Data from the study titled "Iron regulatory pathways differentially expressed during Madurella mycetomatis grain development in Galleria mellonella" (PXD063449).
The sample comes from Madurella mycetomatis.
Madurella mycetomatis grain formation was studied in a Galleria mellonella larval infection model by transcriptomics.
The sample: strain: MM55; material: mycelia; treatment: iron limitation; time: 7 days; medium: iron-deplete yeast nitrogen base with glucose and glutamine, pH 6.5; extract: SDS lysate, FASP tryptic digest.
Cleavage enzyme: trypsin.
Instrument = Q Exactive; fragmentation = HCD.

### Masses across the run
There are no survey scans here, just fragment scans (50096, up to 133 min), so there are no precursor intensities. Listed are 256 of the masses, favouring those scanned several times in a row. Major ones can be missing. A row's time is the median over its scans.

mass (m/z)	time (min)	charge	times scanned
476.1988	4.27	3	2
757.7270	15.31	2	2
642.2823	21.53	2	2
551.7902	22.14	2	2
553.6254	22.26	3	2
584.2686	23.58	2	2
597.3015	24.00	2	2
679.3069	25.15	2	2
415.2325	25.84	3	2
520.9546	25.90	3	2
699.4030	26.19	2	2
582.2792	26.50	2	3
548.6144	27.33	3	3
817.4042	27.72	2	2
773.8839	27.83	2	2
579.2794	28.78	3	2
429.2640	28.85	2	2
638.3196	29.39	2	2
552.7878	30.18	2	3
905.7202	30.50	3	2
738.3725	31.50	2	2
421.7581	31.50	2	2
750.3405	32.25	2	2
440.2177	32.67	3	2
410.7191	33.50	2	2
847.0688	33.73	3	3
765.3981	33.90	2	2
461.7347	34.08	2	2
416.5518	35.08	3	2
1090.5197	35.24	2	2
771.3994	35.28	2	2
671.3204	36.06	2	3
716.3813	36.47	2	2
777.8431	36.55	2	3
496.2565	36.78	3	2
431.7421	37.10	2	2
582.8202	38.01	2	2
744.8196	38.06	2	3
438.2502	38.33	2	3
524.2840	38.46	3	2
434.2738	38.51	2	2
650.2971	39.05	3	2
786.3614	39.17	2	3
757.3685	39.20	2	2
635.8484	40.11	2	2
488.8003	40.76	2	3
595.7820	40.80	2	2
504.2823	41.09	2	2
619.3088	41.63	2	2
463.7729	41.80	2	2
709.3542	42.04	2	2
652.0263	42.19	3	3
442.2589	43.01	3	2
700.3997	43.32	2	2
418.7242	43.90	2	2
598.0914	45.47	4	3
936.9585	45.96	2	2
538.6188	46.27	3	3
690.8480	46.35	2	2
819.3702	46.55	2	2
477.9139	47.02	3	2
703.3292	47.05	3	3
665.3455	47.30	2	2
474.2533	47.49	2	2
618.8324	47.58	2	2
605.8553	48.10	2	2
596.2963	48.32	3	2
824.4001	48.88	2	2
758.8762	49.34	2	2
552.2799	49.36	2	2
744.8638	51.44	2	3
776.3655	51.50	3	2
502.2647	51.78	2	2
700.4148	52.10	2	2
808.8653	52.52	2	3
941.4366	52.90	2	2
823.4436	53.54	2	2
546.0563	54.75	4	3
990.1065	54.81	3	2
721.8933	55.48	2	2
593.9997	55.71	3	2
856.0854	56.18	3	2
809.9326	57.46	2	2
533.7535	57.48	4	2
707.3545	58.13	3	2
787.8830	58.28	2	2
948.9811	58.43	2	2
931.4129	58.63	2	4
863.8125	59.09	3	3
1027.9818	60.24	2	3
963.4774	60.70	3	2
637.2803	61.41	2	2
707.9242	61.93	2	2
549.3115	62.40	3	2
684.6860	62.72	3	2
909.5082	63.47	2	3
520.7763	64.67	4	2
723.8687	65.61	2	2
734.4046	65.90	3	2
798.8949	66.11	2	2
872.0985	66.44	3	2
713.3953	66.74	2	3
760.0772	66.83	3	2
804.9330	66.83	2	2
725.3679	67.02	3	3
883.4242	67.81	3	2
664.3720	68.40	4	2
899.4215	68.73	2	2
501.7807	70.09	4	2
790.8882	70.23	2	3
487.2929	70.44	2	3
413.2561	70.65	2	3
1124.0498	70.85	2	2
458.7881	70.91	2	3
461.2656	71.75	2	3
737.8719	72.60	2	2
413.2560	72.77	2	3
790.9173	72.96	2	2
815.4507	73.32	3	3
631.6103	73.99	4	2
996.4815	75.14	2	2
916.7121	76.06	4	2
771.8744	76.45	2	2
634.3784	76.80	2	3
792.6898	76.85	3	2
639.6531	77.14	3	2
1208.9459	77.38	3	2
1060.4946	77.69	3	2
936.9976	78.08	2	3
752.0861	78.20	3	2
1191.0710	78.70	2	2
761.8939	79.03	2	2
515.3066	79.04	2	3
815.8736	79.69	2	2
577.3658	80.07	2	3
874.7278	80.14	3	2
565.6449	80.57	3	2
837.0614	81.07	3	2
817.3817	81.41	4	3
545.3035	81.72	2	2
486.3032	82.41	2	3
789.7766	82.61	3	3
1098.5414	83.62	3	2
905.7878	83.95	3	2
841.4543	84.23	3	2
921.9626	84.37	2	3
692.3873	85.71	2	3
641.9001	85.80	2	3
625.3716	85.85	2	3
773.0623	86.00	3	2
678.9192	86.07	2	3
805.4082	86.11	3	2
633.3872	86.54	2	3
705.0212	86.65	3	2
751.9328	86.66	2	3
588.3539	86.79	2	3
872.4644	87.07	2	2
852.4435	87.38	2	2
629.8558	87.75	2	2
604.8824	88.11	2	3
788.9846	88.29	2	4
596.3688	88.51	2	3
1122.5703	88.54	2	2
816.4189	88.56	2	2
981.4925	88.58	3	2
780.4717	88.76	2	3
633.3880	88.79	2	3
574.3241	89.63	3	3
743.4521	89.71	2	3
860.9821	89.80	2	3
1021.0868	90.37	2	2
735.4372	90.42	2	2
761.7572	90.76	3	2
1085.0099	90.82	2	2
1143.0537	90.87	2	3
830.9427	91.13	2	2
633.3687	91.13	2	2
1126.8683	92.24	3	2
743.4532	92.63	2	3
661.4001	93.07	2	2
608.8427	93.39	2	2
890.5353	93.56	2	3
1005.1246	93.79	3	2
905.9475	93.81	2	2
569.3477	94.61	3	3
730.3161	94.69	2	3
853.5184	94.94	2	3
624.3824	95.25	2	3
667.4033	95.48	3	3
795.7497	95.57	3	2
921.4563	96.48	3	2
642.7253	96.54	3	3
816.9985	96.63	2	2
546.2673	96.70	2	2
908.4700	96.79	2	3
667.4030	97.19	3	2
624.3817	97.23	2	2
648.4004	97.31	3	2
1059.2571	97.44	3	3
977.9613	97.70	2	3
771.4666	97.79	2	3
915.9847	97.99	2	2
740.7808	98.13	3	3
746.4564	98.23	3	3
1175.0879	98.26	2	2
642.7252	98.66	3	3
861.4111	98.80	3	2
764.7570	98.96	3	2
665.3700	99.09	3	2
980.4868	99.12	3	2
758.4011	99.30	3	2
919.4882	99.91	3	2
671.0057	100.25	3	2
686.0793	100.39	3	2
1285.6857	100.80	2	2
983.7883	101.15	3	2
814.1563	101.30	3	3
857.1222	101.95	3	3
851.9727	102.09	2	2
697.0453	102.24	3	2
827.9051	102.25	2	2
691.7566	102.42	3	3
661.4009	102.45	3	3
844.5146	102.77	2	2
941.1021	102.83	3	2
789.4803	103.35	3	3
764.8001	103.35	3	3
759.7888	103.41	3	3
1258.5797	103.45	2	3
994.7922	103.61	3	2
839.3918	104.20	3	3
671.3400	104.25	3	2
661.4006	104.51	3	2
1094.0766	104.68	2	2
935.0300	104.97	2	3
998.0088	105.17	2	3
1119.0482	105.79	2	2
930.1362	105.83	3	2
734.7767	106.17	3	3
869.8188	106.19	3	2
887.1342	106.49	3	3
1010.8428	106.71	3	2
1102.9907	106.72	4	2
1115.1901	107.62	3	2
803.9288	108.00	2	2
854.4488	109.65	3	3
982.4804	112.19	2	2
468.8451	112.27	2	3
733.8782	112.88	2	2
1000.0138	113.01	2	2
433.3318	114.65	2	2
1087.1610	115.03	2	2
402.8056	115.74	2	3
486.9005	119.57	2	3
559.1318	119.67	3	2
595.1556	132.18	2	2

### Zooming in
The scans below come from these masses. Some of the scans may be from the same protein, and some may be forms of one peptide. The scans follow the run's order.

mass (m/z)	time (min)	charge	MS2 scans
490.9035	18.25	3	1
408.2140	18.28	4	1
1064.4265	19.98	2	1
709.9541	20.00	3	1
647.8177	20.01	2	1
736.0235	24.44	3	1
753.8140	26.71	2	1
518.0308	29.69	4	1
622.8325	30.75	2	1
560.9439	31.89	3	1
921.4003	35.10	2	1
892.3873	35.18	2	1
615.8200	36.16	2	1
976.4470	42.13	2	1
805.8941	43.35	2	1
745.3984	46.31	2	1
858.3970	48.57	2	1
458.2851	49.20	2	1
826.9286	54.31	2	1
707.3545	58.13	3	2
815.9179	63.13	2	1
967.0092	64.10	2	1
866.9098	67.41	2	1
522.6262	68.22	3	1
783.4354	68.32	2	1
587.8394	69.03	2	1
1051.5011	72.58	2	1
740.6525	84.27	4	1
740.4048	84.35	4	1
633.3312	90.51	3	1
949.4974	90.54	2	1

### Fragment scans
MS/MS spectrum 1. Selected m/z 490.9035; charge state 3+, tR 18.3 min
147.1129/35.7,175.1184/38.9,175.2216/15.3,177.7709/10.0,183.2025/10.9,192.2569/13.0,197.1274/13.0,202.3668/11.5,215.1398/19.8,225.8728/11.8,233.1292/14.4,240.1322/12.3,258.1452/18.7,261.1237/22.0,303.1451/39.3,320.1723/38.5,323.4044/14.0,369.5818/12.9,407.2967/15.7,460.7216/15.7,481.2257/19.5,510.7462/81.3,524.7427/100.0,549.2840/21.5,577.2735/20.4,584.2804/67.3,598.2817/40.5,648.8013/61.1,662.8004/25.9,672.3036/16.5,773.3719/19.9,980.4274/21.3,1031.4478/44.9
Plausible peptides:
- YRQEGREEFEK (confidence 90%)
Protein: Large ribosomal subunit protein bL17m (MMYC01_203233, A0A175W6N3)
Annotation: 147.1129 is y_1, 258.1452 is y_2-H2O, 303.1451 is b_2-NH3, 320.1723 is b_2, 524.7427 is b_8^2+, 577.2735 is b_4, 598.2817 is b_9^2+, 662.8004 is b_10^2+, 773.3719 is b_6-NH3, 1031.4478 is b_8-NH3

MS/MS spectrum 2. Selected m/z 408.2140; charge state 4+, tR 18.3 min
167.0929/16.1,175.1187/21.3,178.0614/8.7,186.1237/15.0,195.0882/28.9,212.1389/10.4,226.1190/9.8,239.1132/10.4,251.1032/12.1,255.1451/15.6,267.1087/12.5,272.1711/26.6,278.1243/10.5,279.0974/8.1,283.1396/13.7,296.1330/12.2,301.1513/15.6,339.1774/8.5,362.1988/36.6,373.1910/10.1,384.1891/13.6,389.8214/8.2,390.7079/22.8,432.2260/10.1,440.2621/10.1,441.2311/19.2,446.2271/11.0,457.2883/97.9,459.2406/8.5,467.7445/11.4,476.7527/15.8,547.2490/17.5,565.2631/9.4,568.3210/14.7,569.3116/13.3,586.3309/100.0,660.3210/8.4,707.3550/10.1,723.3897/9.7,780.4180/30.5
Plausible peptides:
- GKDYTLATGHEGKPR (confidence 99%)
Protein: uS12 prolyl 3,4-dihydroxylase (MMYC01_207499, A0A175VV20)
Annotation: 167.0929 is int GH-CO, 175.1187 is y_1, 186.1237 is b_2, 195.0882 is int GH, 239.1132 is int HE-CO, 251.1032 is int DY-CO, 255.1451 is y_2-NH3, 267.1087 is int HE, 272.1711 is y_2, 278.1243 is int TGH-H2O, 279.0974 is int DY, 296.1330 is int TGH, 301.1513 is b_3, 362.1988 is y_6^2+, 390.7079 is y_7^2+, 432.2260 is y_8-H2O^2+, 440.2621 is y_4-NH3, 441.2311 is y_8^2+, 457.2883 is y_4, 467.7445 is y_9-H2O^2+, 476.7527 is y_9^2+, 547.2490 is b_5-H2O, 565.2631 is b_5, 568.3210 is y_5-H2O, 569.3116 is y_5-NH3, 586.3309 is y_5, 723.3897 is y_6, 780.4180 is y_7

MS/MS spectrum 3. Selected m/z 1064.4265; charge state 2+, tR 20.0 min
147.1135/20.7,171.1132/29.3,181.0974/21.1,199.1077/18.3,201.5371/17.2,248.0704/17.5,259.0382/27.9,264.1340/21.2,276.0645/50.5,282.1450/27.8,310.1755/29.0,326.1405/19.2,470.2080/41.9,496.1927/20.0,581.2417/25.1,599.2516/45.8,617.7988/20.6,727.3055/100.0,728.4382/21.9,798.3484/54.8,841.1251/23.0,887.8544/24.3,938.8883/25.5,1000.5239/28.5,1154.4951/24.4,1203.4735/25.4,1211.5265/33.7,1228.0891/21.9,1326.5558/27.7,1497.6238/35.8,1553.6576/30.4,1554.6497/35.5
Plausible peptides:
- DC[+57.0215]PTTGGGGGGGGGGGQAGAEC[+57.0215]YK (confidence 90%)
Protein: DNA-binding protein HEXBP (MMYC01_201141, A0A175WET1)
Annotation: 147.1135 is y_1, 171.1132 is int PT-CO, 181.0974 is int PT-H2O, 199.1077 is int PT, 248.0704 is a_2, 276.0645 is b_2, 310.1755 is y_2, 470.2080 is y_3, 581.2417 is y_4-H2O, 599.2516 is y_4, 727.3055 is y_6, 798.3484 is y_7, 1154.4951 is y_12, 1211.5265 is y_13, 1553.6576 is y_19, 1554.6497 is y_19 isotope

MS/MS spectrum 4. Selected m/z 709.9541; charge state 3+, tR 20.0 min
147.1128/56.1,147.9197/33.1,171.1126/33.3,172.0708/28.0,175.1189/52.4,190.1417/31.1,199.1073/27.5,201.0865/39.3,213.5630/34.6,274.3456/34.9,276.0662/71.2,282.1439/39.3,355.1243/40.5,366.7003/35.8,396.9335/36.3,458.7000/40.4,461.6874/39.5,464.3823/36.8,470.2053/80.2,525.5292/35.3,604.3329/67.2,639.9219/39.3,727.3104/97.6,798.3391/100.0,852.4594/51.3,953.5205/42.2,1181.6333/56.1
Same neutral mass as scan 3, in a different charge state and at about the same time. Recurring here: that scan's b_2, y_1, y_3, y_6 and y_7.
Plausible peptides:
- DC[+57.0215]PTTGGGGGGGGGGGQAGAEC[+57.0215]YK (confidence 60%)
- none of these (confidence 40%)
Protein: DNA-binding protein HEXBP (MMYC01_201141, A0A175WET1), if the peptide is right
Annotation: 147.1128 is y_1, 172.0708 is int GGG, 276.0662 is b_2, 470.2053 is y_3, 727.3104 is y_6, 798.3391 is y_7

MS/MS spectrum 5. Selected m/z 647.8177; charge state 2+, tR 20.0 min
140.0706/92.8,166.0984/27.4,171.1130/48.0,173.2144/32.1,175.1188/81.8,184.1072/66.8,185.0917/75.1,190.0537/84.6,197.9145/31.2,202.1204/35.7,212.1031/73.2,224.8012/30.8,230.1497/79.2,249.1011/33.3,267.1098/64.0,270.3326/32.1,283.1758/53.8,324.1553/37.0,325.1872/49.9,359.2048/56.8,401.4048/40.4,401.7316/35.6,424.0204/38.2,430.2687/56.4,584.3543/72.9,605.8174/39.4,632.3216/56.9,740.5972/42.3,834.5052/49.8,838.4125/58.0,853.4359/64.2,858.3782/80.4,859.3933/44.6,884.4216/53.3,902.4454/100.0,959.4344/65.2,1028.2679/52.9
Plausible peptides: no peptide assigned

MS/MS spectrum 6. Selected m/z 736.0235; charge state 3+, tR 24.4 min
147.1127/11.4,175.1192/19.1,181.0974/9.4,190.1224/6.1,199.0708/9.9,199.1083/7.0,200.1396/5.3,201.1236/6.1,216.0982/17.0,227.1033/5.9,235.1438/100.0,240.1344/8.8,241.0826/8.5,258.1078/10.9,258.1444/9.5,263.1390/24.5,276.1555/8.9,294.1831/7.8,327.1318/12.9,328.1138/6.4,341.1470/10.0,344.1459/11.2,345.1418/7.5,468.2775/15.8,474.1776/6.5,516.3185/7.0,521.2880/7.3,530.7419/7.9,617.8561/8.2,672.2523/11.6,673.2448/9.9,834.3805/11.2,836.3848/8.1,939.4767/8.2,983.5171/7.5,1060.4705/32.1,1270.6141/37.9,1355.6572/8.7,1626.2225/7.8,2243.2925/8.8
Plausible peptides:
- YVESQEAKPLPENSEDIEK at M+1 (confidence 90%)
Protein: uS12 prolyl 3,4-dihydroxylase (MMYC01_207499, A0A175VV20)
Annotation: 147.1127 is y_1, 199.1083 is int PE-CO, 200.1396 is int AK, 216.0982 is int SQ, 227.1033 is int PE, 235.1438 is a_2, 258.1078 is int QE, 258.1444 is y_2-H2O, 263.1390 is b_2, 276.1555 is y_2, 327.1318 is int ESQ-H2O, 341.1470 is int PEN, 345.1418 is int ESQ, 530.7419 is y_9^2+, 834.3805 is y_7, 1060.4705 is y_9, 1270.6141 is y_11

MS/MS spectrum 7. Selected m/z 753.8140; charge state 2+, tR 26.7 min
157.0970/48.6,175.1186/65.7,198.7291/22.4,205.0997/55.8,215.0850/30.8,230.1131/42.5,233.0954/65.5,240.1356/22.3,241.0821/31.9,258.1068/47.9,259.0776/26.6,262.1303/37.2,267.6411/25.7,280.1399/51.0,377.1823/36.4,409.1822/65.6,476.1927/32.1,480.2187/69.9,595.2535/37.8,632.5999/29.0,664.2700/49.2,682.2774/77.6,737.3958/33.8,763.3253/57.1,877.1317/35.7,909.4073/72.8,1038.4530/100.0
Plausible peptides: none found

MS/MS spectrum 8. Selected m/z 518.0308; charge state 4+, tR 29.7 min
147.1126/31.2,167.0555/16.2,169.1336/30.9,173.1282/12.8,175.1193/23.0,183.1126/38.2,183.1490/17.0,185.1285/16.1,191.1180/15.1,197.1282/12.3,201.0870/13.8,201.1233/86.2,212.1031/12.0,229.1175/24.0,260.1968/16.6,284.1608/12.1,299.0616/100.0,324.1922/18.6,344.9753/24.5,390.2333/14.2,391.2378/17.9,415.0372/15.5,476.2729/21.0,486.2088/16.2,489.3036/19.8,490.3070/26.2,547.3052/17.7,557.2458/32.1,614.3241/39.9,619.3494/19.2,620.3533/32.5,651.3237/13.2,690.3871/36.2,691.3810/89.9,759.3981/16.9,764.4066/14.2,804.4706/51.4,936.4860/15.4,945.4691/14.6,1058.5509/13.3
Plausible peptides:
- FSHNAPLSKPVSLGSADTLK (confidence 90%)
Protein: Dolichyl-diphosphooligosaccharide--protein glycosyltransferase subunit 2 (MMYC01_201796, A0A175WFB1)
Annotation: 147.1126 is y_1, 260.1968 is y_2, 476.2729 is y_4, 486.2088 is b_4, 547.3052 is y_5, 557.2458 is b_5

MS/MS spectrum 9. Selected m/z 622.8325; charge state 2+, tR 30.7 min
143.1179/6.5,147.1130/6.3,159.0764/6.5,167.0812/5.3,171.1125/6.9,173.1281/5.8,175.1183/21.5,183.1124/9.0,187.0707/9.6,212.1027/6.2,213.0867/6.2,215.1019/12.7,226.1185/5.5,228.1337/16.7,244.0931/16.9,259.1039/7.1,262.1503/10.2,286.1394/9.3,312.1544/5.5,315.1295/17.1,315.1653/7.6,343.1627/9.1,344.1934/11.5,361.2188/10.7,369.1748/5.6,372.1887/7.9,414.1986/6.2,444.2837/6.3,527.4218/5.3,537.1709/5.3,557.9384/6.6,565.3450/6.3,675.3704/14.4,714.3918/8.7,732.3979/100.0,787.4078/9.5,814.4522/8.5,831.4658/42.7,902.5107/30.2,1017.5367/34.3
Plausible peptides:
- GAVDAVGSNIVSR (confidence 99%)
Protein: Protein HID1 (MMYC01_201466, A0A175WCZ1)
Annotation: 143.1179 is int AV-CO, 159.0764 is int DA-CO, 171.1125 is int AV, 175.1183 is y_1, 187.0707 is int DA, 215.1019 is int VD, 228.1337 is b_3, 259.1039 is int GSN, 262.1503 is y_2, 286.1394 is int AVD, 315.1653 is a_4, 343.1627 is b_4, 344.1934 is y_3-NH3, 361.2188 is y_3, 372.1887 is int GSNI, 414.1986 is b_5, 675.3704 is y_6, 714.3918 is y_7-H2O, 732.3979 is y_7, 831.4658 is y_8, 902.5107 is y_9, 1017.5367 is y_10

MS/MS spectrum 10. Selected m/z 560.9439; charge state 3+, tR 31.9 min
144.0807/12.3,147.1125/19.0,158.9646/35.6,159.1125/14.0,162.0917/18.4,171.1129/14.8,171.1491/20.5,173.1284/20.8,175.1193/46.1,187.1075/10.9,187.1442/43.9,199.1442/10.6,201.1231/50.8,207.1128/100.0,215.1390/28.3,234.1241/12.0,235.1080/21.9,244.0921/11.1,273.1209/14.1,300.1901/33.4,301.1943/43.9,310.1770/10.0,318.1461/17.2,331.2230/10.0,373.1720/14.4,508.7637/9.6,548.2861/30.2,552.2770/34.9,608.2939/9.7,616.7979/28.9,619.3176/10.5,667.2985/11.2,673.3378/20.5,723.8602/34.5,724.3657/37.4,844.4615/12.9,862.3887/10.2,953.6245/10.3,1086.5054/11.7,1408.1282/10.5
Plausible peptides:
- SFTLESGQEEIERR (confidence 99%)
Protein: Protein HID1 (MMYC01_201466, A0A175WCZ1)
Annotation: 175.1193 is y_1, 207.1128 is a_2, 235.1080 is b_2, 273.1209 is int SGQ, 318.1461 is b_3-H2O, 331.2230 is y_2, 508.7637 is y_8^2+, 552.2770 is y_9^2+, 608.2939 is y_10-NH3^2+, 616.7979 is y_10^2+, 673.3378 is y_11^2+, 723.8602 is y_12^2+, 724.3657 is y_12^2+ isotope, 1086.5054 is y_9-NH3

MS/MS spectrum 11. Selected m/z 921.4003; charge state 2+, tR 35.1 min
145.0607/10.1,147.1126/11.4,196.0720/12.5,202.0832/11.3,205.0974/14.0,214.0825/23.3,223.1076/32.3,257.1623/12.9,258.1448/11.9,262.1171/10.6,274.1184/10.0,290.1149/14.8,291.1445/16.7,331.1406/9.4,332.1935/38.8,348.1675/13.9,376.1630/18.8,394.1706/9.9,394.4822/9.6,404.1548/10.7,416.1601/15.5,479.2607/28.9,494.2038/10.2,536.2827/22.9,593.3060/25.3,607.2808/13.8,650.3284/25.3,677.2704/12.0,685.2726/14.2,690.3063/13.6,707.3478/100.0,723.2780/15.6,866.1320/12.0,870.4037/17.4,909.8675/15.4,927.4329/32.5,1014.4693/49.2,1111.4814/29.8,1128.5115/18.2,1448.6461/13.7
Plausible peptides:
- GSSYGGGFNSGYGGGGFGQK at M+1 (confidence 99%)
Protein: DNA-binding protein HEXBP (MMYC01_201141, A0A175WET1)
Annotation: 145.0607 is b_2, 147.1126 is y_1, 202.0832 is int NS, 205.0974 is int GF, 214.0825 is b_3-H2O, 257.1623 is y_2-H2O, 258.1448 is y_2-NH3, 262.1171 is int FN, 332.1935 is y_3, 376.1630 is int GGFN, 479.2607 is y_4, 536.2827 is y_5, 593.3060 is y_6, 650.3284 is y_7, 707.3478 is y_8, 870.4037 is y_9, 927.4329 is y_10, 1014.4693 is y_11, 1111.4814 is y_12-NH3, 1128.5115 is y_12

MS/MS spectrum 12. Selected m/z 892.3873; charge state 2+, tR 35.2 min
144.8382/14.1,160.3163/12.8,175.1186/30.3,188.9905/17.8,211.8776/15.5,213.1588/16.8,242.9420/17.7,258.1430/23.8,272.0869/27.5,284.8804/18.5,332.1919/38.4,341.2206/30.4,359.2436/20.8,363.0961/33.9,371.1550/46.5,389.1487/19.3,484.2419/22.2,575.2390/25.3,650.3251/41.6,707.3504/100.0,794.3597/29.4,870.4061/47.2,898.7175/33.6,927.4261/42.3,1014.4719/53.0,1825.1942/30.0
Plausible peptides:
- SSYGGGFNSGYGGGGFGQK (confidence 90%)
Protein: DNA-binding protein HEXBP (MMYC01_201141, A0A175WET1)
Annotation: 258.1430 is y_2-NH3, 332.1919 is y_3, 650.3251 is y_7, 707.3504 is y_8, 870.4061 is y_9, 927.4261 is y_10, 1014.4719 is y_11

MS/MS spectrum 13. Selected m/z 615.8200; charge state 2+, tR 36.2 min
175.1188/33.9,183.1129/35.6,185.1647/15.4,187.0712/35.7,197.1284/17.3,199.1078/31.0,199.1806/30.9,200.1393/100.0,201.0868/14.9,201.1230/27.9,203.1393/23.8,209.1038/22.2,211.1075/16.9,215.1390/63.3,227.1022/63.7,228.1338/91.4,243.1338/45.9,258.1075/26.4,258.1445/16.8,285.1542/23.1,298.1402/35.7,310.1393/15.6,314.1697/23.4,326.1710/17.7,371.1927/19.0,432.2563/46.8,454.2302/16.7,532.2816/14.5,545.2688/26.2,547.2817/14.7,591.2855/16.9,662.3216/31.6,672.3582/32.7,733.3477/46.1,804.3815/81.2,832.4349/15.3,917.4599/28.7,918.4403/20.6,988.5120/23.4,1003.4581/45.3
Plausible peptides:
- ELAIAGEDGSLR (confidence 99%)
Protein: Elongator complex protein 2 (MMYC01_205361, A0A175W1G7)
Annotation: 175.1188 is y_1, 215.1390 is a_2, 243.1338 is b_2, 258.1075 is int AGE, 258.1445 is int GSL, 314.1697 is b_3, 371.1927 is int IAGE, 432.2563 is y_4, 547.2817 is y_5, 733.3477 is y_7, 804.3815 is y_8, 917.4599 is y_9, 988.5120 is y_10

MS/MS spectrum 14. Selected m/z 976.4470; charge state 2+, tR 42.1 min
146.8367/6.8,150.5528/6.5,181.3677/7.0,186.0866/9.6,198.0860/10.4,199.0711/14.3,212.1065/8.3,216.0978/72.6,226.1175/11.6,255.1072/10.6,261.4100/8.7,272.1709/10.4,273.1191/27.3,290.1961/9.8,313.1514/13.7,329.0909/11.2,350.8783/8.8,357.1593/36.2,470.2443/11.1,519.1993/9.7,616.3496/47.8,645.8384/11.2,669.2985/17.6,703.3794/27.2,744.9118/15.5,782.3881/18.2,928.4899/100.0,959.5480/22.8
Plausible peptides:
- NTGIEGC[+57.0215]AGYPQSPMQIK at M+1 (confidence 75%)
- NTGIEGC[+57.0215]AGYPQ[+0.9840]SPMQIK (confidence 10%)
- none of these (confidence 15%)
Protein: Crh-like protein (MMYC01_202717, A0A175WD49)
Annotation (first sequence): 198.0860 is b_2-H2O, 199.0711 is b_2-NH3, 216.0978 is b_2, 226.1175 is int PQ, 255.1072 is b_3-H2O, 273.1191 is b_3, 313.1514 is int PQS, 357.1593 is int PMQ, 470.2443 is int PMQI, 616.3496 is y_5, 669.2985 is int PQSPMQ, 703.3794 is y_6, 928.4899 is y_8

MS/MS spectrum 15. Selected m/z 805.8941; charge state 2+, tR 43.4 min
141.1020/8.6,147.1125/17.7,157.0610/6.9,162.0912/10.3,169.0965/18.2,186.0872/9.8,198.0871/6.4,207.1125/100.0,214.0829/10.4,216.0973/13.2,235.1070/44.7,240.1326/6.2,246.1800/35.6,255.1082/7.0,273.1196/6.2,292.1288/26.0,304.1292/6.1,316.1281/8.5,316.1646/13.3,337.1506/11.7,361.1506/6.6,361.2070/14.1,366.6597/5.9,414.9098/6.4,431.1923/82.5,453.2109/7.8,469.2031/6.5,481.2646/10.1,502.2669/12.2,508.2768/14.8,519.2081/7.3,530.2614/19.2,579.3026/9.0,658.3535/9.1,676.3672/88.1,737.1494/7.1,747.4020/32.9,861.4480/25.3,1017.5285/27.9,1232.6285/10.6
Plausible peptides:
- SFGSSQGVNAPAFDVK (confidence 99%)
Protein: Dolichyl-diphosphooligosaccharide--protein glycosyltransferase subunit 2 (MMYC01_201796, A0A175WFB1)
Annotation: 141.1020 is int AP-CO, 147.1125 is y_1, 169.0965 is int AP, 186.0872 is int QG, 198.0871 is int SQ-H2O, 207.1125 is a_2, 216.0973 is int SQ, 235.1070 is b_2, 240.1326 is int APA, 246.1800 is y_2, 255.1082 is int SQG-H2O, 273.1196 is int SQG, 292.1288 is b_3, 316.1646 is int PAF, 361.1506 is b_4-H2O, 361.2070 is y_3, 431.1923 is int PAFD, 508.2768 is y_4, 530.2614 is int PAFDV, 579.3026 is y_5, 658.3535 is y_6-H2O, 676.3672 is y_6, 747.4020 is y_7, 861.4480 is y_8, 1017.5285 is y_10, 1232.6285 is y_12

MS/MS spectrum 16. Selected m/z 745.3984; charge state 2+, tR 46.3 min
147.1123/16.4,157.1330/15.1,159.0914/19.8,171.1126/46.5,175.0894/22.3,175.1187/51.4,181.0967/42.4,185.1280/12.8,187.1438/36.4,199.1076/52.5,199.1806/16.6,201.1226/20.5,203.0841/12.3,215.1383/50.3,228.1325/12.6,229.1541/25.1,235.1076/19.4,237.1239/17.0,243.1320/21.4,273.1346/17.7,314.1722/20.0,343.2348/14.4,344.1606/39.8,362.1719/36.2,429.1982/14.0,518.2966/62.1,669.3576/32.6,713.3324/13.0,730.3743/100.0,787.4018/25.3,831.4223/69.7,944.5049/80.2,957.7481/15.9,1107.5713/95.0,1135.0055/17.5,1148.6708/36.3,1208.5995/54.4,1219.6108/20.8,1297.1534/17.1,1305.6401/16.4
Plausible peptides:
- IAPTYLTPDTIER (confidence 99%)
Protein: uS12 prolyl 3,4-dihydroxylase (MMYC01_207499, A0A175VV20)
Annotation: 157.1330 is a_2, 171.1126 is int PT-CO, 175.1187 is y_1, 181.0967 is int PT-H2O, 185.1280 is b_2, 187.1438 is int LT-CO, 199.1076 is int PT, 215.1383 is int LT, 243.1320 is int IE, 344.1606 is int PTY-H2O, 362.1719 is int PTY, 518.2966 is y_4, 730.3743 is y_6, 831.4223 is y_7, 944.5049 is y_8, 1107.5713 is y_9

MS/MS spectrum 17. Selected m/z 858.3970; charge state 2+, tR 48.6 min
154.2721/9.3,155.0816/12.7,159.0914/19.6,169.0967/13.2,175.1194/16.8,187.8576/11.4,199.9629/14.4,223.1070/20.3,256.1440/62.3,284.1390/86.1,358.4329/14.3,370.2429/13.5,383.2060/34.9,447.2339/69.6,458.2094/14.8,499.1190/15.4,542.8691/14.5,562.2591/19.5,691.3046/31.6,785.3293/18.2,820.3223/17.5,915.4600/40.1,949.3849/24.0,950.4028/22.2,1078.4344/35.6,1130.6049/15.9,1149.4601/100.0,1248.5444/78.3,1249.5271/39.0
Plausible peptides:
- ALPWVAEEEEDGQSR (confidence 99%)
Protein: Metaxin-1 (MMYC01_200337, A0A175WJG9)
Annotation: 159.0914 is imm(W), 175.1194 is y_1, 256.1440 is int PW-CO, 284.1390 is int PW, 447.2339 is y_4, 562.2591 is y_5, 691.3046 is y_6, 949.3849 is y_8, 1078.4344 is y_9, 1149.4601 is y_10, 1248.5444 is y_11

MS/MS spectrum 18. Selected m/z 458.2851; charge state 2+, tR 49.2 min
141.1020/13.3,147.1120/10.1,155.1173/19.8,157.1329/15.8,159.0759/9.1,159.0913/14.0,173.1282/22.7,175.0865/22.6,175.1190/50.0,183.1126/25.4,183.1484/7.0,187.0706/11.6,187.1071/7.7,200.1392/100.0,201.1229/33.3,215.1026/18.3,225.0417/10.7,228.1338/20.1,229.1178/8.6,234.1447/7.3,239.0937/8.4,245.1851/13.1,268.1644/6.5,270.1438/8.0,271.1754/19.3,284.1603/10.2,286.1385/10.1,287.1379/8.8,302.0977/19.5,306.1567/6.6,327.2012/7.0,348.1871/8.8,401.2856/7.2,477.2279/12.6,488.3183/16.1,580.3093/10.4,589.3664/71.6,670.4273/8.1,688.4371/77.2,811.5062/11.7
Plausible peptides:
- NLVTSLIR (confidence 99%)
Protein: Large ribosomal subunit protein bL17m (MMYC01_203233, A0A175W6N3)
Annotation: 173.1282 is int VT-CO, 175.1190 is y_1, 183.1126 is int VT-H2O, 200.1392 is a_2, 201.1229 is int VT, 228.1338 is b_2, 271.1754 is y_2-NH3, 327.2012 is b_3, 401.2856 is y_3, 488.3183 is y_4, 589.3664 is y_5, 670.4273 is y_6-H2O, 688.4371 is y_6

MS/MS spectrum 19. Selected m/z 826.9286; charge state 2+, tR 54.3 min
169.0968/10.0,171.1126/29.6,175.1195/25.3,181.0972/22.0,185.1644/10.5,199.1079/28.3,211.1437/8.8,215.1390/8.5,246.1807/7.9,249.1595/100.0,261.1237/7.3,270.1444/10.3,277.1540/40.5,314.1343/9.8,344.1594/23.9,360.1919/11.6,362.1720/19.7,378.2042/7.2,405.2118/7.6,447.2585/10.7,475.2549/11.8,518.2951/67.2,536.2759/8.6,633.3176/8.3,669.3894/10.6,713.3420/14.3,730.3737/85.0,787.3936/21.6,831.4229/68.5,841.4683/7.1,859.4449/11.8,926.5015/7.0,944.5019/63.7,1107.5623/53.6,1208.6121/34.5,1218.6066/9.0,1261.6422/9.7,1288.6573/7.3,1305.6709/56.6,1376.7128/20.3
Compared with scan 16, this peptide measures about 163.06 Da heavier. Shared peaks include that scan's y_1, y_4, y_6, y_7, y_8 and y_9.
Plausible peptides:
- YIAPTYLTPDTIER (confidence 99%)
Protein: uS12 prolyl 3,4-dihydroxylase (MMYC01_207499, A0A175VV20)
Annotation: 169.0968 is int AP, 171.1126 is int PT-CO, 175.1195 is y_1, 181.0972 is int PT-H2O, 199.1079 is int PT, 215.1390 is int LT, 249.1595 is a_2, 270.1444 is int APT, 277.1540 is b_2, 314.1343 is int TPD, 344.1594 is int PTY-H2O, 360.1919 is int TYL-H2O, 362.1720 is int PTY, 378.2042 is int TYL, 475.2549 is int PTYL, 518.2951 is y_4, 633.3176 is y_5, 713.3420 is y_6-NH3, 730.3737 is y_6, 831.4229 is y_7, 926.5015 is y_8-H2O, 944.5019 is y_8, 1107.5623 is y_9, 1208.6121 is y_10, 1218.6066 is b_11-H2O, 1288.6573 is y_11-NH3, 1305.6709 is y_11, 1376.7128 is y_12

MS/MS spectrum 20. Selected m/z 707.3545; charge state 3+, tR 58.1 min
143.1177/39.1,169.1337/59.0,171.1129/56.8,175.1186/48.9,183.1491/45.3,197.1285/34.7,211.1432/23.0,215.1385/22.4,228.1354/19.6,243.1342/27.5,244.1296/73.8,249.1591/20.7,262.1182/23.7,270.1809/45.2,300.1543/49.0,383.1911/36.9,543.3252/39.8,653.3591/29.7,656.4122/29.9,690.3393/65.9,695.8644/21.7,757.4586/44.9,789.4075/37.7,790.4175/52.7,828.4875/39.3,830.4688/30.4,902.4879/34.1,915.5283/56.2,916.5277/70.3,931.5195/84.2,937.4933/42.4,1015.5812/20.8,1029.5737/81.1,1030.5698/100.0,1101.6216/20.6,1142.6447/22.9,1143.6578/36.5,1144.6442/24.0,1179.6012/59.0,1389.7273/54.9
Plausible peptides:
- GGFSPVADPINQFHTYTIR (confidence 90%)
Protein: Crh-like protein (MMYC01_202717, A0A175WD49)
Annotation: 175.1186 is y_1, 262.1182 is b_3, 653.3591 is y_5, 790.4175 is y_6, 937.4933 is y_7, 1179.6012 is y_9, 1389.7273 is y_11

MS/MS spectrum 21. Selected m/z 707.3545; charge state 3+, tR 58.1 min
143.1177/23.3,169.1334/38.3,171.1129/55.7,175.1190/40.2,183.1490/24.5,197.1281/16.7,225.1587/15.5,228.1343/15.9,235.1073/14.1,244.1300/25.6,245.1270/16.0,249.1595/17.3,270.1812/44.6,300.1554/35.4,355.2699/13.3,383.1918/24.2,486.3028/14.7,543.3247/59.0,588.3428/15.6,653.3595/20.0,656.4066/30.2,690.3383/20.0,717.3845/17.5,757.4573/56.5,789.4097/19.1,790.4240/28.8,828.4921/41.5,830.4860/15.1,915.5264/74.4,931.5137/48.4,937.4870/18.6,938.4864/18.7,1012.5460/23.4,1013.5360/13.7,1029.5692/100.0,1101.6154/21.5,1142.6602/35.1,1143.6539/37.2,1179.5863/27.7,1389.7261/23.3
Same precursor as scan 20 and at about the same time. The peaks in common include scan 20's y_1, y_5, y_6, y_7, y_9 and y_11.
Plausible peptides:
- GGFSPVADPINQFHTYTIR (confidence 90%)
Protein: Crh-like protein (MMYC01_202717, A0A175WD49)
Annotation: 175.1190 is y_1, 653.3595 is y_5, 790.4240 is y_6, 937.4870 is y_7, 938.4864 is y_7 isotope, 1179.5863 is y_9, 1389.7261 is y_11

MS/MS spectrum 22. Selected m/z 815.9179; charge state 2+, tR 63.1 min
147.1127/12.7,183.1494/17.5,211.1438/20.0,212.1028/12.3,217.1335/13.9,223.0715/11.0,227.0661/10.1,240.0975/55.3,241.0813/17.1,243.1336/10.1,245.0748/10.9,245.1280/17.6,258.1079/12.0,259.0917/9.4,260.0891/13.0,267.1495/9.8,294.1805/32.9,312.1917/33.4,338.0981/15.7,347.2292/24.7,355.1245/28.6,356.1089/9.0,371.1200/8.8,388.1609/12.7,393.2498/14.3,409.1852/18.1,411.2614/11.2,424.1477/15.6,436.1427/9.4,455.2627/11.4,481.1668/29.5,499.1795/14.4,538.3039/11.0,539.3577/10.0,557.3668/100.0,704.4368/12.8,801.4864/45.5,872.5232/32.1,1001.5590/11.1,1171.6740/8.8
Plausible peptides:
- EQDSGLEAPFPLTVK (confidence 99%)
Protein: Dolichyl-diphosphooligosaccharide--protein glycosyltransferase subunit 2 (MMYC01_201796, A0A175WFB1)
Annotation: 147.1127 is y_1, 183.1494 is int PL-CO, 211.1438 is int PL, 217.1335 is int PF-CO, 240.0975 is b_2-H2O, 241.0813 is b_2-NH3, 243.1336 is int LE, 245.1280 is int PF, 258.1079 is b_2, 260.0891 is int DSG, 294.1805 is int PLT-H2O, 312.1917 is int PLT, 347.2292 is y_3, 355.1245 is b_3-H2O, 356.1089 is b_3-NH3, 411.2614 is int PLTV, 455.2627 is int PFPL, 499.1795 is b_5-H2O, 539.3577 is y_5-H2O, 557.3668 is y_5, 704.4368 is y_6, 801.4864 is y_7, 872.5232 is y_8, 1001.5590 is y_9, 1171.6740 is y_11

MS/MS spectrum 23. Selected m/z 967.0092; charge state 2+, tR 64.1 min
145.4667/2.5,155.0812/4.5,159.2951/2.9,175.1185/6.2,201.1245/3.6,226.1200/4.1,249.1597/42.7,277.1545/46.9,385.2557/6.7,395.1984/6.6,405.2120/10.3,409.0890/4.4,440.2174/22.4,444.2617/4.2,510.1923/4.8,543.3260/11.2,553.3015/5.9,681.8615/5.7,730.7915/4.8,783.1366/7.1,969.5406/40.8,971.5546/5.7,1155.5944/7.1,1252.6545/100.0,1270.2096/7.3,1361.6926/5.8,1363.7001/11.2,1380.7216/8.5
Plausible peptides:
- YLYLQPGEPSLEASPLR (confidence 99%)
Protein: uS12 prolyl 3,4-dihydroxylase (MMYC01_207499, A0A175VV20)
Annotation: 155.0812 is int PG, 175.1185 is y_1, 201.1245 is int SL, 226.1200 is int QP, 249.1597 is a_2, 277.1545 is b_2, 385.2557 is y_3, 405.2120 is int YLQ, 440.2174 is b_3, 543.3260 is y_5, 553.3015 is b_4, 681.8615 is y_13-H2O^2+, 969.5406 is y_9, 1155.5944 is y_11, 1252.6545 is y_12, 1363.7001 is y_13-NH3, 1380.7216 is y_13

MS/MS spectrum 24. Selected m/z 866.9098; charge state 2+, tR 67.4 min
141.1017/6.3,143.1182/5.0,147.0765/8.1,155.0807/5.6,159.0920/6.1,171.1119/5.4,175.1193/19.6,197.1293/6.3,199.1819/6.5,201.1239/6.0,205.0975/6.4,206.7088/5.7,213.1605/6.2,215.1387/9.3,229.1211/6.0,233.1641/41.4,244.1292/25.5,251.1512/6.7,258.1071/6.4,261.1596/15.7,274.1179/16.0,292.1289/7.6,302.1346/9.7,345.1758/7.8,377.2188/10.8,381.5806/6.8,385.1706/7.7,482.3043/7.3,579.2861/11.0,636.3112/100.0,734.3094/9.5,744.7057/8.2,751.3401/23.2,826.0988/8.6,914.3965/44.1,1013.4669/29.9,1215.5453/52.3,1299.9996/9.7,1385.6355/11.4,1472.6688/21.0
Plausible peptides: not identified

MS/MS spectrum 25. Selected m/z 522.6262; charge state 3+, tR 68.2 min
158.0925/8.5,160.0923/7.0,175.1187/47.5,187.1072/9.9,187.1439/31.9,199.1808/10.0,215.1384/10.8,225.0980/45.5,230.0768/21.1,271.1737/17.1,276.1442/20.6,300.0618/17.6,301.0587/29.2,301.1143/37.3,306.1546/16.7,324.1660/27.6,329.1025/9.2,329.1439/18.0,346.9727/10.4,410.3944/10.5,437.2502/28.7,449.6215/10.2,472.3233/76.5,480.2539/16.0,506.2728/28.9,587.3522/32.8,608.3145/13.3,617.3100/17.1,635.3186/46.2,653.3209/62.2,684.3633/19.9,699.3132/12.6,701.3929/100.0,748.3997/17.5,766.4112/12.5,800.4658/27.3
Plausible peptides:
- HSVISELVNDALLR (confidence 99%)
Protein: uS12 prolyl 3,4-dihydroxylase (MMYC01_207499, A0A175VV20)
Annotation: 158.0925 is y_1-NH3, 175.1187 is y_1, 187.1072 is int SV, 225.0980 is b_2, 230.0768 is int ND, 271.1737 is y_2-NH3, 301.1143 is int NDA, 306.1546 is b_3-H2O, 324.1660 is b_3, 329.1439 is int VND, 437.2502 is b_4, 472.3233 is y_4, 506.2728 is b_5-H2O, 587.3522 is y_5, 635.3186 is b_6-H2O, 653.3209 is b_6, 684.3633 is y_6-NH3, 701.3929 is y_6, 748.3997 is b_7-H2O, 766.4112 is b_7, 800.4658 is y_7

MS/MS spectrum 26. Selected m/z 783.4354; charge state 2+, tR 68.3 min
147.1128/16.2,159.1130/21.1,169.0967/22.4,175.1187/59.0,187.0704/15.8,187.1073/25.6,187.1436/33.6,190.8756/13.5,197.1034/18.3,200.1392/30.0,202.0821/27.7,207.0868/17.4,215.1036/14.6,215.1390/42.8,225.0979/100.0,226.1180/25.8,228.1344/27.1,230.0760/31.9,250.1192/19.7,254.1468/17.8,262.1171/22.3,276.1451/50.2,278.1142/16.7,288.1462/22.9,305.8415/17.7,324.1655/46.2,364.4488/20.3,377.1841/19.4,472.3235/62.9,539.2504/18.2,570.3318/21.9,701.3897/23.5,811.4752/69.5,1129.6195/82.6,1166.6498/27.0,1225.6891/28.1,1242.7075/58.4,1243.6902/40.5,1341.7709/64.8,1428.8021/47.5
Same neutral mass as scan 25, in a different charge state and at about the same time. Shared peaks include scan 25's b_2, b_3, y_1, y_4 and y_6.
Plausible peptides:
- HSVISELVNDALLR (confidence 99%)
Protein: uS12 prolyl 3,4-dihydroxylase (MMYC01_207499, A0A175VV20)
Annotation: 159.1130 is int SV-CO, 169.0967 is int SV-H2O, 175.1187 is y_1, 187.0704 is int DA, 187.1073 is int SV, 197.1034 is a_2, 202.0821 is int ND-CO, 207.0868 is b_2-H2O, 225.0979 is b_2, 230.0760 is int ND, 324.1655 is b_3, 472.3235 is y_4, 701.3897 is y_6, 1129.6195 is y_10, 1242.7075 is y_11, 1341.7709 is y_12, 1428.8021 is y_13

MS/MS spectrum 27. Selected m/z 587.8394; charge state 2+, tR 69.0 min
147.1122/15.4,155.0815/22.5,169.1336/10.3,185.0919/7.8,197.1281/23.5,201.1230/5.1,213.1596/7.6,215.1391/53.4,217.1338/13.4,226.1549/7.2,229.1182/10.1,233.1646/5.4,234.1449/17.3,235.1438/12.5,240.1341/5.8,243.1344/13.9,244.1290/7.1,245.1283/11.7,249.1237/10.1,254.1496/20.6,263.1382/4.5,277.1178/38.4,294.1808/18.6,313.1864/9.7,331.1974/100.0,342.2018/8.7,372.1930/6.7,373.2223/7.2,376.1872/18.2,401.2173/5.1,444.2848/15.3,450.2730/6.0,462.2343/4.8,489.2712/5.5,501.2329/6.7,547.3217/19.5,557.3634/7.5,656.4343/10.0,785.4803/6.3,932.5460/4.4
Plausible peptides:
- ELFEVLLPSK (confidence 99%)
Protein: uS12 prolyl 3,4-dihydroxylase (MMYC01_207499, A0A175VV20)
Annotation: 147.1122 is y_1, 185.0919 is int PS, 201.1230 is int EV-CO, 213.1596 is int VL, 215.1391 is a_2, 229.1182 is int EV, 234.1449 is y_2, 243.1344 is b_2, 249.1237 is int FE-CO, 277.1178 is int FE, 313.1864 is y_3-H2O, 331.1974 is y_3, 342.2018 is int EVL, 372.1930 is b_3-H2O, 376.1872 is int FEV, 444.2848 is y_4, 489.2712 is int LFEV, 501.2329 is b_4-H2O, 557.3634 is y_5, 656.4343 is y_6, 785.4803 is y_7, 932.5460 is y_8

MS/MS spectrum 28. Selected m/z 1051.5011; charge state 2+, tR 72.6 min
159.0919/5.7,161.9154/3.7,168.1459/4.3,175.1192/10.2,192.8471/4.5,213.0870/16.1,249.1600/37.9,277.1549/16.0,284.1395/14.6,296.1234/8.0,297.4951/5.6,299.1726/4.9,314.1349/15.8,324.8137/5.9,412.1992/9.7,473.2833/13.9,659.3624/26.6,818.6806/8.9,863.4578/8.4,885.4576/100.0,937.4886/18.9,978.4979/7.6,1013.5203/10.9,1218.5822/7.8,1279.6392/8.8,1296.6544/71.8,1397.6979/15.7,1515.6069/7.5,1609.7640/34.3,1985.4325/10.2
Plausible peptides:
- YLTDPDTPWQPEWGGALR (confidence 99%)
Protein: uS12 prolyl 3,4-dihydroxylase (MMYC01_207499, A0A175VV20)
Annotation: 159.0919 is imm(W), 175.1192 is y_1, 213.0870 is int DP, 249.1600 is a_2, 277.1549 is b_2, 284.1395 is int PW, 296.1234 is int TDP-H2O, 299.1726 is int GGAL, 314.1349 is int TDP, 412.1992 is int PWQ, 473.2833 is y_5, 659.3624 is y_6, 885.4576 is y_8, 1013.5203 is y_9, 1296.6544 is y_11, 1397.6979 is y_12, 1609.7640 is y_14

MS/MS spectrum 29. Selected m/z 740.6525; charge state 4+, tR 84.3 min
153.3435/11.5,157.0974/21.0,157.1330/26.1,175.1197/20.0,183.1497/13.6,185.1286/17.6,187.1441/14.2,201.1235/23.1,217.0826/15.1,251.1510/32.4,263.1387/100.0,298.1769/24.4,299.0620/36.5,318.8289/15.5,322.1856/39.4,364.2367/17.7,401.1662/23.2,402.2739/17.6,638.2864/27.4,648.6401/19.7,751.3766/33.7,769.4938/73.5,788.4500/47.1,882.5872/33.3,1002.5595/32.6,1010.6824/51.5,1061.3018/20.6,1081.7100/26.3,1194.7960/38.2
Plausible peptides:
- IHQSGDLANLDGLDDEALAKLPSLLALR at M+1 (confidence 90%)
Protein: uS12 prolyl 3,4-dihydroxylase (MMYC01_207499, A0A175VV20)
Annotation: 175.1197 is y_1, 251.1510 is b_2, 298.1769 is int LPS, 401.1662 is int DGLD, 638.2864 is b_6, 751.3766 is b_7, 769.4938 is y_7, 882.5872 is y_8, 1010.6824 is y_9, 1081.7100 is y_10, 1194.7960 is y_11

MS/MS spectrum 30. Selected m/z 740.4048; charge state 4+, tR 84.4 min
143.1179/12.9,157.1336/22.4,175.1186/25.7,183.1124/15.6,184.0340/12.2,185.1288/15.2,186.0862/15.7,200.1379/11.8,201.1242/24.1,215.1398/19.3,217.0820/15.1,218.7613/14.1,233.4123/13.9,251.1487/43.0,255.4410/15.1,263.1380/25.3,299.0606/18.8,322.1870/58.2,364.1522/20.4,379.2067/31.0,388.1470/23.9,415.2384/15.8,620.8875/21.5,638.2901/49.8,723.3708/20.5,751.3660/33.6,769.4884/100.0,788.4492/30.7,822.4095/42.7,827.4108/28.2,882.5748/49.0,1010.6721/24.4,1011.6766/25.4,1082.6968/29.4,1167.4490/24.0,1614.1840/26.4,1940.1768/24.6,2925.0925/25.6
Plausible peptides:
- IHQSGDLANLDGLDDEALAKLPSLLALR (confidence 90%)
Protein: uS12 prolyl 3,4-dihydroxylase (MMYC01_207499, A0A175VV20)
Annotation: 175.1186 is y_1, 251.1487 is b_2, 379.2067 is b_3, 388.1470 is int QSGD, 638.2901 is b_6, 751.3660 is b_7, 769.4884 is y_7, 822.4095 is b_8, 882.5748 is y_8, 1010.6721 is y_9, 1011.6766 is y_9 isotope

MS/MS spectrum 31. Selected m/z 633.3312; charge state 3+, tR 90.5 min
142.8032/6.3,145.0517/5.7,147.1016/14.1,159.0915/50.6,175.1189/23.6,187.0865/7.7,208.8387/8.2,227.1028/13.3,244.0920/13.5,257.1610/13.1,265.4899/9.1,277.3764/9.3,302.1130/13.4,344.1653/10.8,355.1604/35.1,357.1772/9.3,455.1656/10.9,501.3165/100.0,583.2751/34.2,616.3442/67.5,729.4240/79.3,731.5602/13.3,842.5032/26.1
Plausible peptides:
- WTPEQLDWIIDGAVVR (confidence 90%)
Protein: Crh-like protein (MMYC01_202717, A0A175WD49)
Annotation: 159.0915 is imm(W), 175.1189 is y_1, 227.1028 is int PE, 244.0920 is int DGA, 257.1610 is y_2-NH3, 302.1130 is int DW, 355.1604 is int PEQ, 357.1772 is int QLD, 501.3165 is y_5, 583.2751 is int PEQLD, 616.3442 is y_6, 729.4240 is y_7, 842.5032 is y_8

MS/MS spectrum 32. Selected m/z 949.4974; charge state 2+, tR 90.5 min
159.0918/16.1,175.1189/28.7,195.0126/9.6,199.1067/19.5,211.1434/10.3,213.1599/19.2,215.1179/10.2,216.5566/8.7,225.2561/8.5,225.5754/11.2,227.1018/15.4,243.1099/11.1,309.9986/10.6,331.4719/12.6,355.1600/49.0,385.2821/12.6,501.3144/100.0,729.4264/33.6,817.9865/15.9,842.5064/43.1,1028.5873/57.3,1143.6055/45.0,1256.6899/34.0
The same neutral mass as scan 31, at another charge and at about the same time. Shared peaks include that scan's y_1, y_5, y_7 and y_8.
Plausible peptides:
- WTPEQLDWIIDGAVVR (confidence 90%)
Protein: Crh-like protein (MMYC01_202717, A0A175WD49)
Annotation: 159.0918 is imm(W), 175.1189 is y_1, 199.1067 is int TP, 227.1018 is int PE, 355.1600 is int PEQ, 501.3144 is y_5, 729.4264 is y_7, 842.5064 is y_8, 1028.5873 is y_9, 1143.6055 is y_10, 1256.6899 is y_11

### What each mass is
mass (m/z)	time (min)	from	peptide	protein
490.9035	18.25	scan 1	YRQEGREEFEK	Large ribosomal subunit protein bL17m (A0A175W6N3)
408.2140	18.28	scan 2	GKDYTLATGHEGKPR	uS12 prolyl 3,4-dihydroxylase (A0A175VV20)
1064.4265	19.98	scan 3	DC[+57.0215]PTTGGGGGGGGGGGQAGAEC[+57.0215]YK	DNA-binding protein HEXBP (A0A175WET1)
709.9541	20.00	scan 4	DC[+57.0215]PTTGGGGGGGGGGGQAGAEC[+57.0215]YK (uncertain)	DNA-binding protein HEXBP (A0A175WET1), if the peptide is right
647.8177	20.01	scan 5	unlabelled	-
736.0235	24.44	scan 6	YVESQEAKPLPENSEDIEK at M+1	uS12 prolyl 3,4-dihydroxylase (A0A175VV20)
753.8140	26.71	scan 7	unlabelled	-
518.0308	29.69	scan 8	FSHNAPLSKPVSLGSADTLK	Dolichyl-diphosphooligosaccharide--protein glycosyltransferase subunit 2 (A0A175WFB1)
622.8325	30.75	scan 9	GAVDAVGSNIVSR	Protein HID1 (A0A175WCZ1)
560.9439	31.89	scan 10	SFTLESGQEEIERR	Protein HID1 (A0A175WCZ1)
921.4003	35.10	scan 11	GSSYGGGFNSGYGGGGFGQK at M+1	DNA-binding protein HEXBP (A0A175WET1)
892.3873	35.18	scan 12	SSYGGGFNSGYGGGGFGQK	DNA-binding protein HEXBP (A0A175WET1)
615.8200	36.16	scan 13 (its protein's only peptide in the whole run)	ELAIAGEDGSLR	Elongator complex protein 2 (A0A175W1G7) (rests on one peptide)
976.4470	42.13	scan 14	NTGIEGC[+57.0215]AGYPQSPMQIK at M+1 (uncertain)	Crh-like protein (A0A175WD49)
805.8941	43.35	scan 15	SFGSSQGVNAPAFDVK	Dolichyl-diphosphooligosaccharide--protein glycosyltransferase subunit 2 (A0A175WFB1)
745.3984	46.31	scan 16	IAPTYLTPDTIER	uS12 prolyl 3,4-dihydroxylase (A0A175VV20)
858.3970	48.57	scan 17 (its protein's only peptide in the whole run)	ALPWVAEEEEDGQSR	Metaxin-1 (A0A175WJG9) (rests on one peptide)
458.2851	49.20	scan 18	NLVTSLIR	Large ribosomal subunit protein bL17m (A0A175W6N3)
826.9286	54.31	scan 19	YIAPTYLTPDTIER	uS12 prolyl 3,4-dihydroxylase (A0A175VV20)
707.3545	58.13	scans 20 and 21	GGFSPVADPINQFHTYTIR	Crh-like protein (A0A175WD49)
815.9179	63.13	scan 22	EQDSGLEAPFPLTVK	Dolichyl-diphosphooligosaccharide--protein glycosyltransferase subunit 2 (A0A175WFB1)
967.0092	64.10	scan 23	YLYLQPGEPSLEASPLR	uS12 prolyl 3,4-dihydroxylase (A0A175VV20)
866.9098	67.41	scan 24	unlabelled	-
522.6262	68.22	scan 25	HSVISELVNDALLR	uS12 prolyl 3,4-dihydroxylase (A0A175VV20)
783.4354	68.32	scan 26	HSVISELVNDALLR	uS12 prolyl 3,4-dihydroxylase (A0A175VV20)
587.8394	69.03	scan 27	ELFEVLLPSK	uS12 prolyl 3,4-dihydroxylase (A0A175VV20)
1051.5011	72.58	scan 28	YLTDPDTPWQPEWGGALR	uS12 prolyl 3,4-dihydroxylase (A0A175VV20)
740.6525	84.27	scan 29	IHQSGDLANLDGLDDEALAKLPSLLALR at M+1	uS12 prolyl 3,4-dihydroxylase (A0A175VV20)
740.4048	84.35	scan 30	IHQSGDLANLDGLDDEALAKLPSLLALR	uS12 prolyl 3,4-dihydroxylase (A0A175VV20)
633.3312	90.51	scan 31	WTPEQLDWIIDGAVVR	Crh-like protein (A0A175WD49)
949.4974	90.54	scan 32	WTPEQLDWIIDGAVVR	Crh-like protein (A0A175WD49)

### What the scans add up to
- Scans 1 and 18: 2 peptides of Large ribosomal subunit protein bL17m (MMYC01_203233, A0A175W6N3). These scans cover residues 24-31 and 158-168 of its 178 residues.
- Scans 2, 6, 16, 19, 23, 25, 26, 27, 28, 29 and 30: 9 peptides of uS12 prolyl 3,4-dihydroxylase (MMYC01_207499, A0A175VV20). These scans cover residues 57-70, 92-119, 175-192, 334-347, 375-393, 407-433 and 460-474 of its 668 residues.
- Scans 3, 11 and 12: 3 peptides of DNA-binding protein HEXBP (MMYC01_201141, A0A175WET1). These scans cover residues 53-76 and 90-109 of its 170 residues. Scan 4 may belong here too.
- Scans 8, 15 and 22: 3 peptides of Dolichyl-diphosphooligosaccharide--protein glycosyltransferase subunit 2 (MMYC01_201796, A0A175WFB1). These scans cover residues 47-66, 89-103 and 136-151 of its 287 residues.
- Scans 9 and 10: 2 peptides of Protein HID1 (MMYC01_201466, A0A175WCZ1). These scans cover residues 569-582 and 839-851 of its 878 residues.
- Scans 14, 20, 21, 31 and 32: 3 peptides of Crh-like protein (MMYC01_202717, A0A175WD49). These scans cover residues 150-184 and 188-205 of its 354 residues.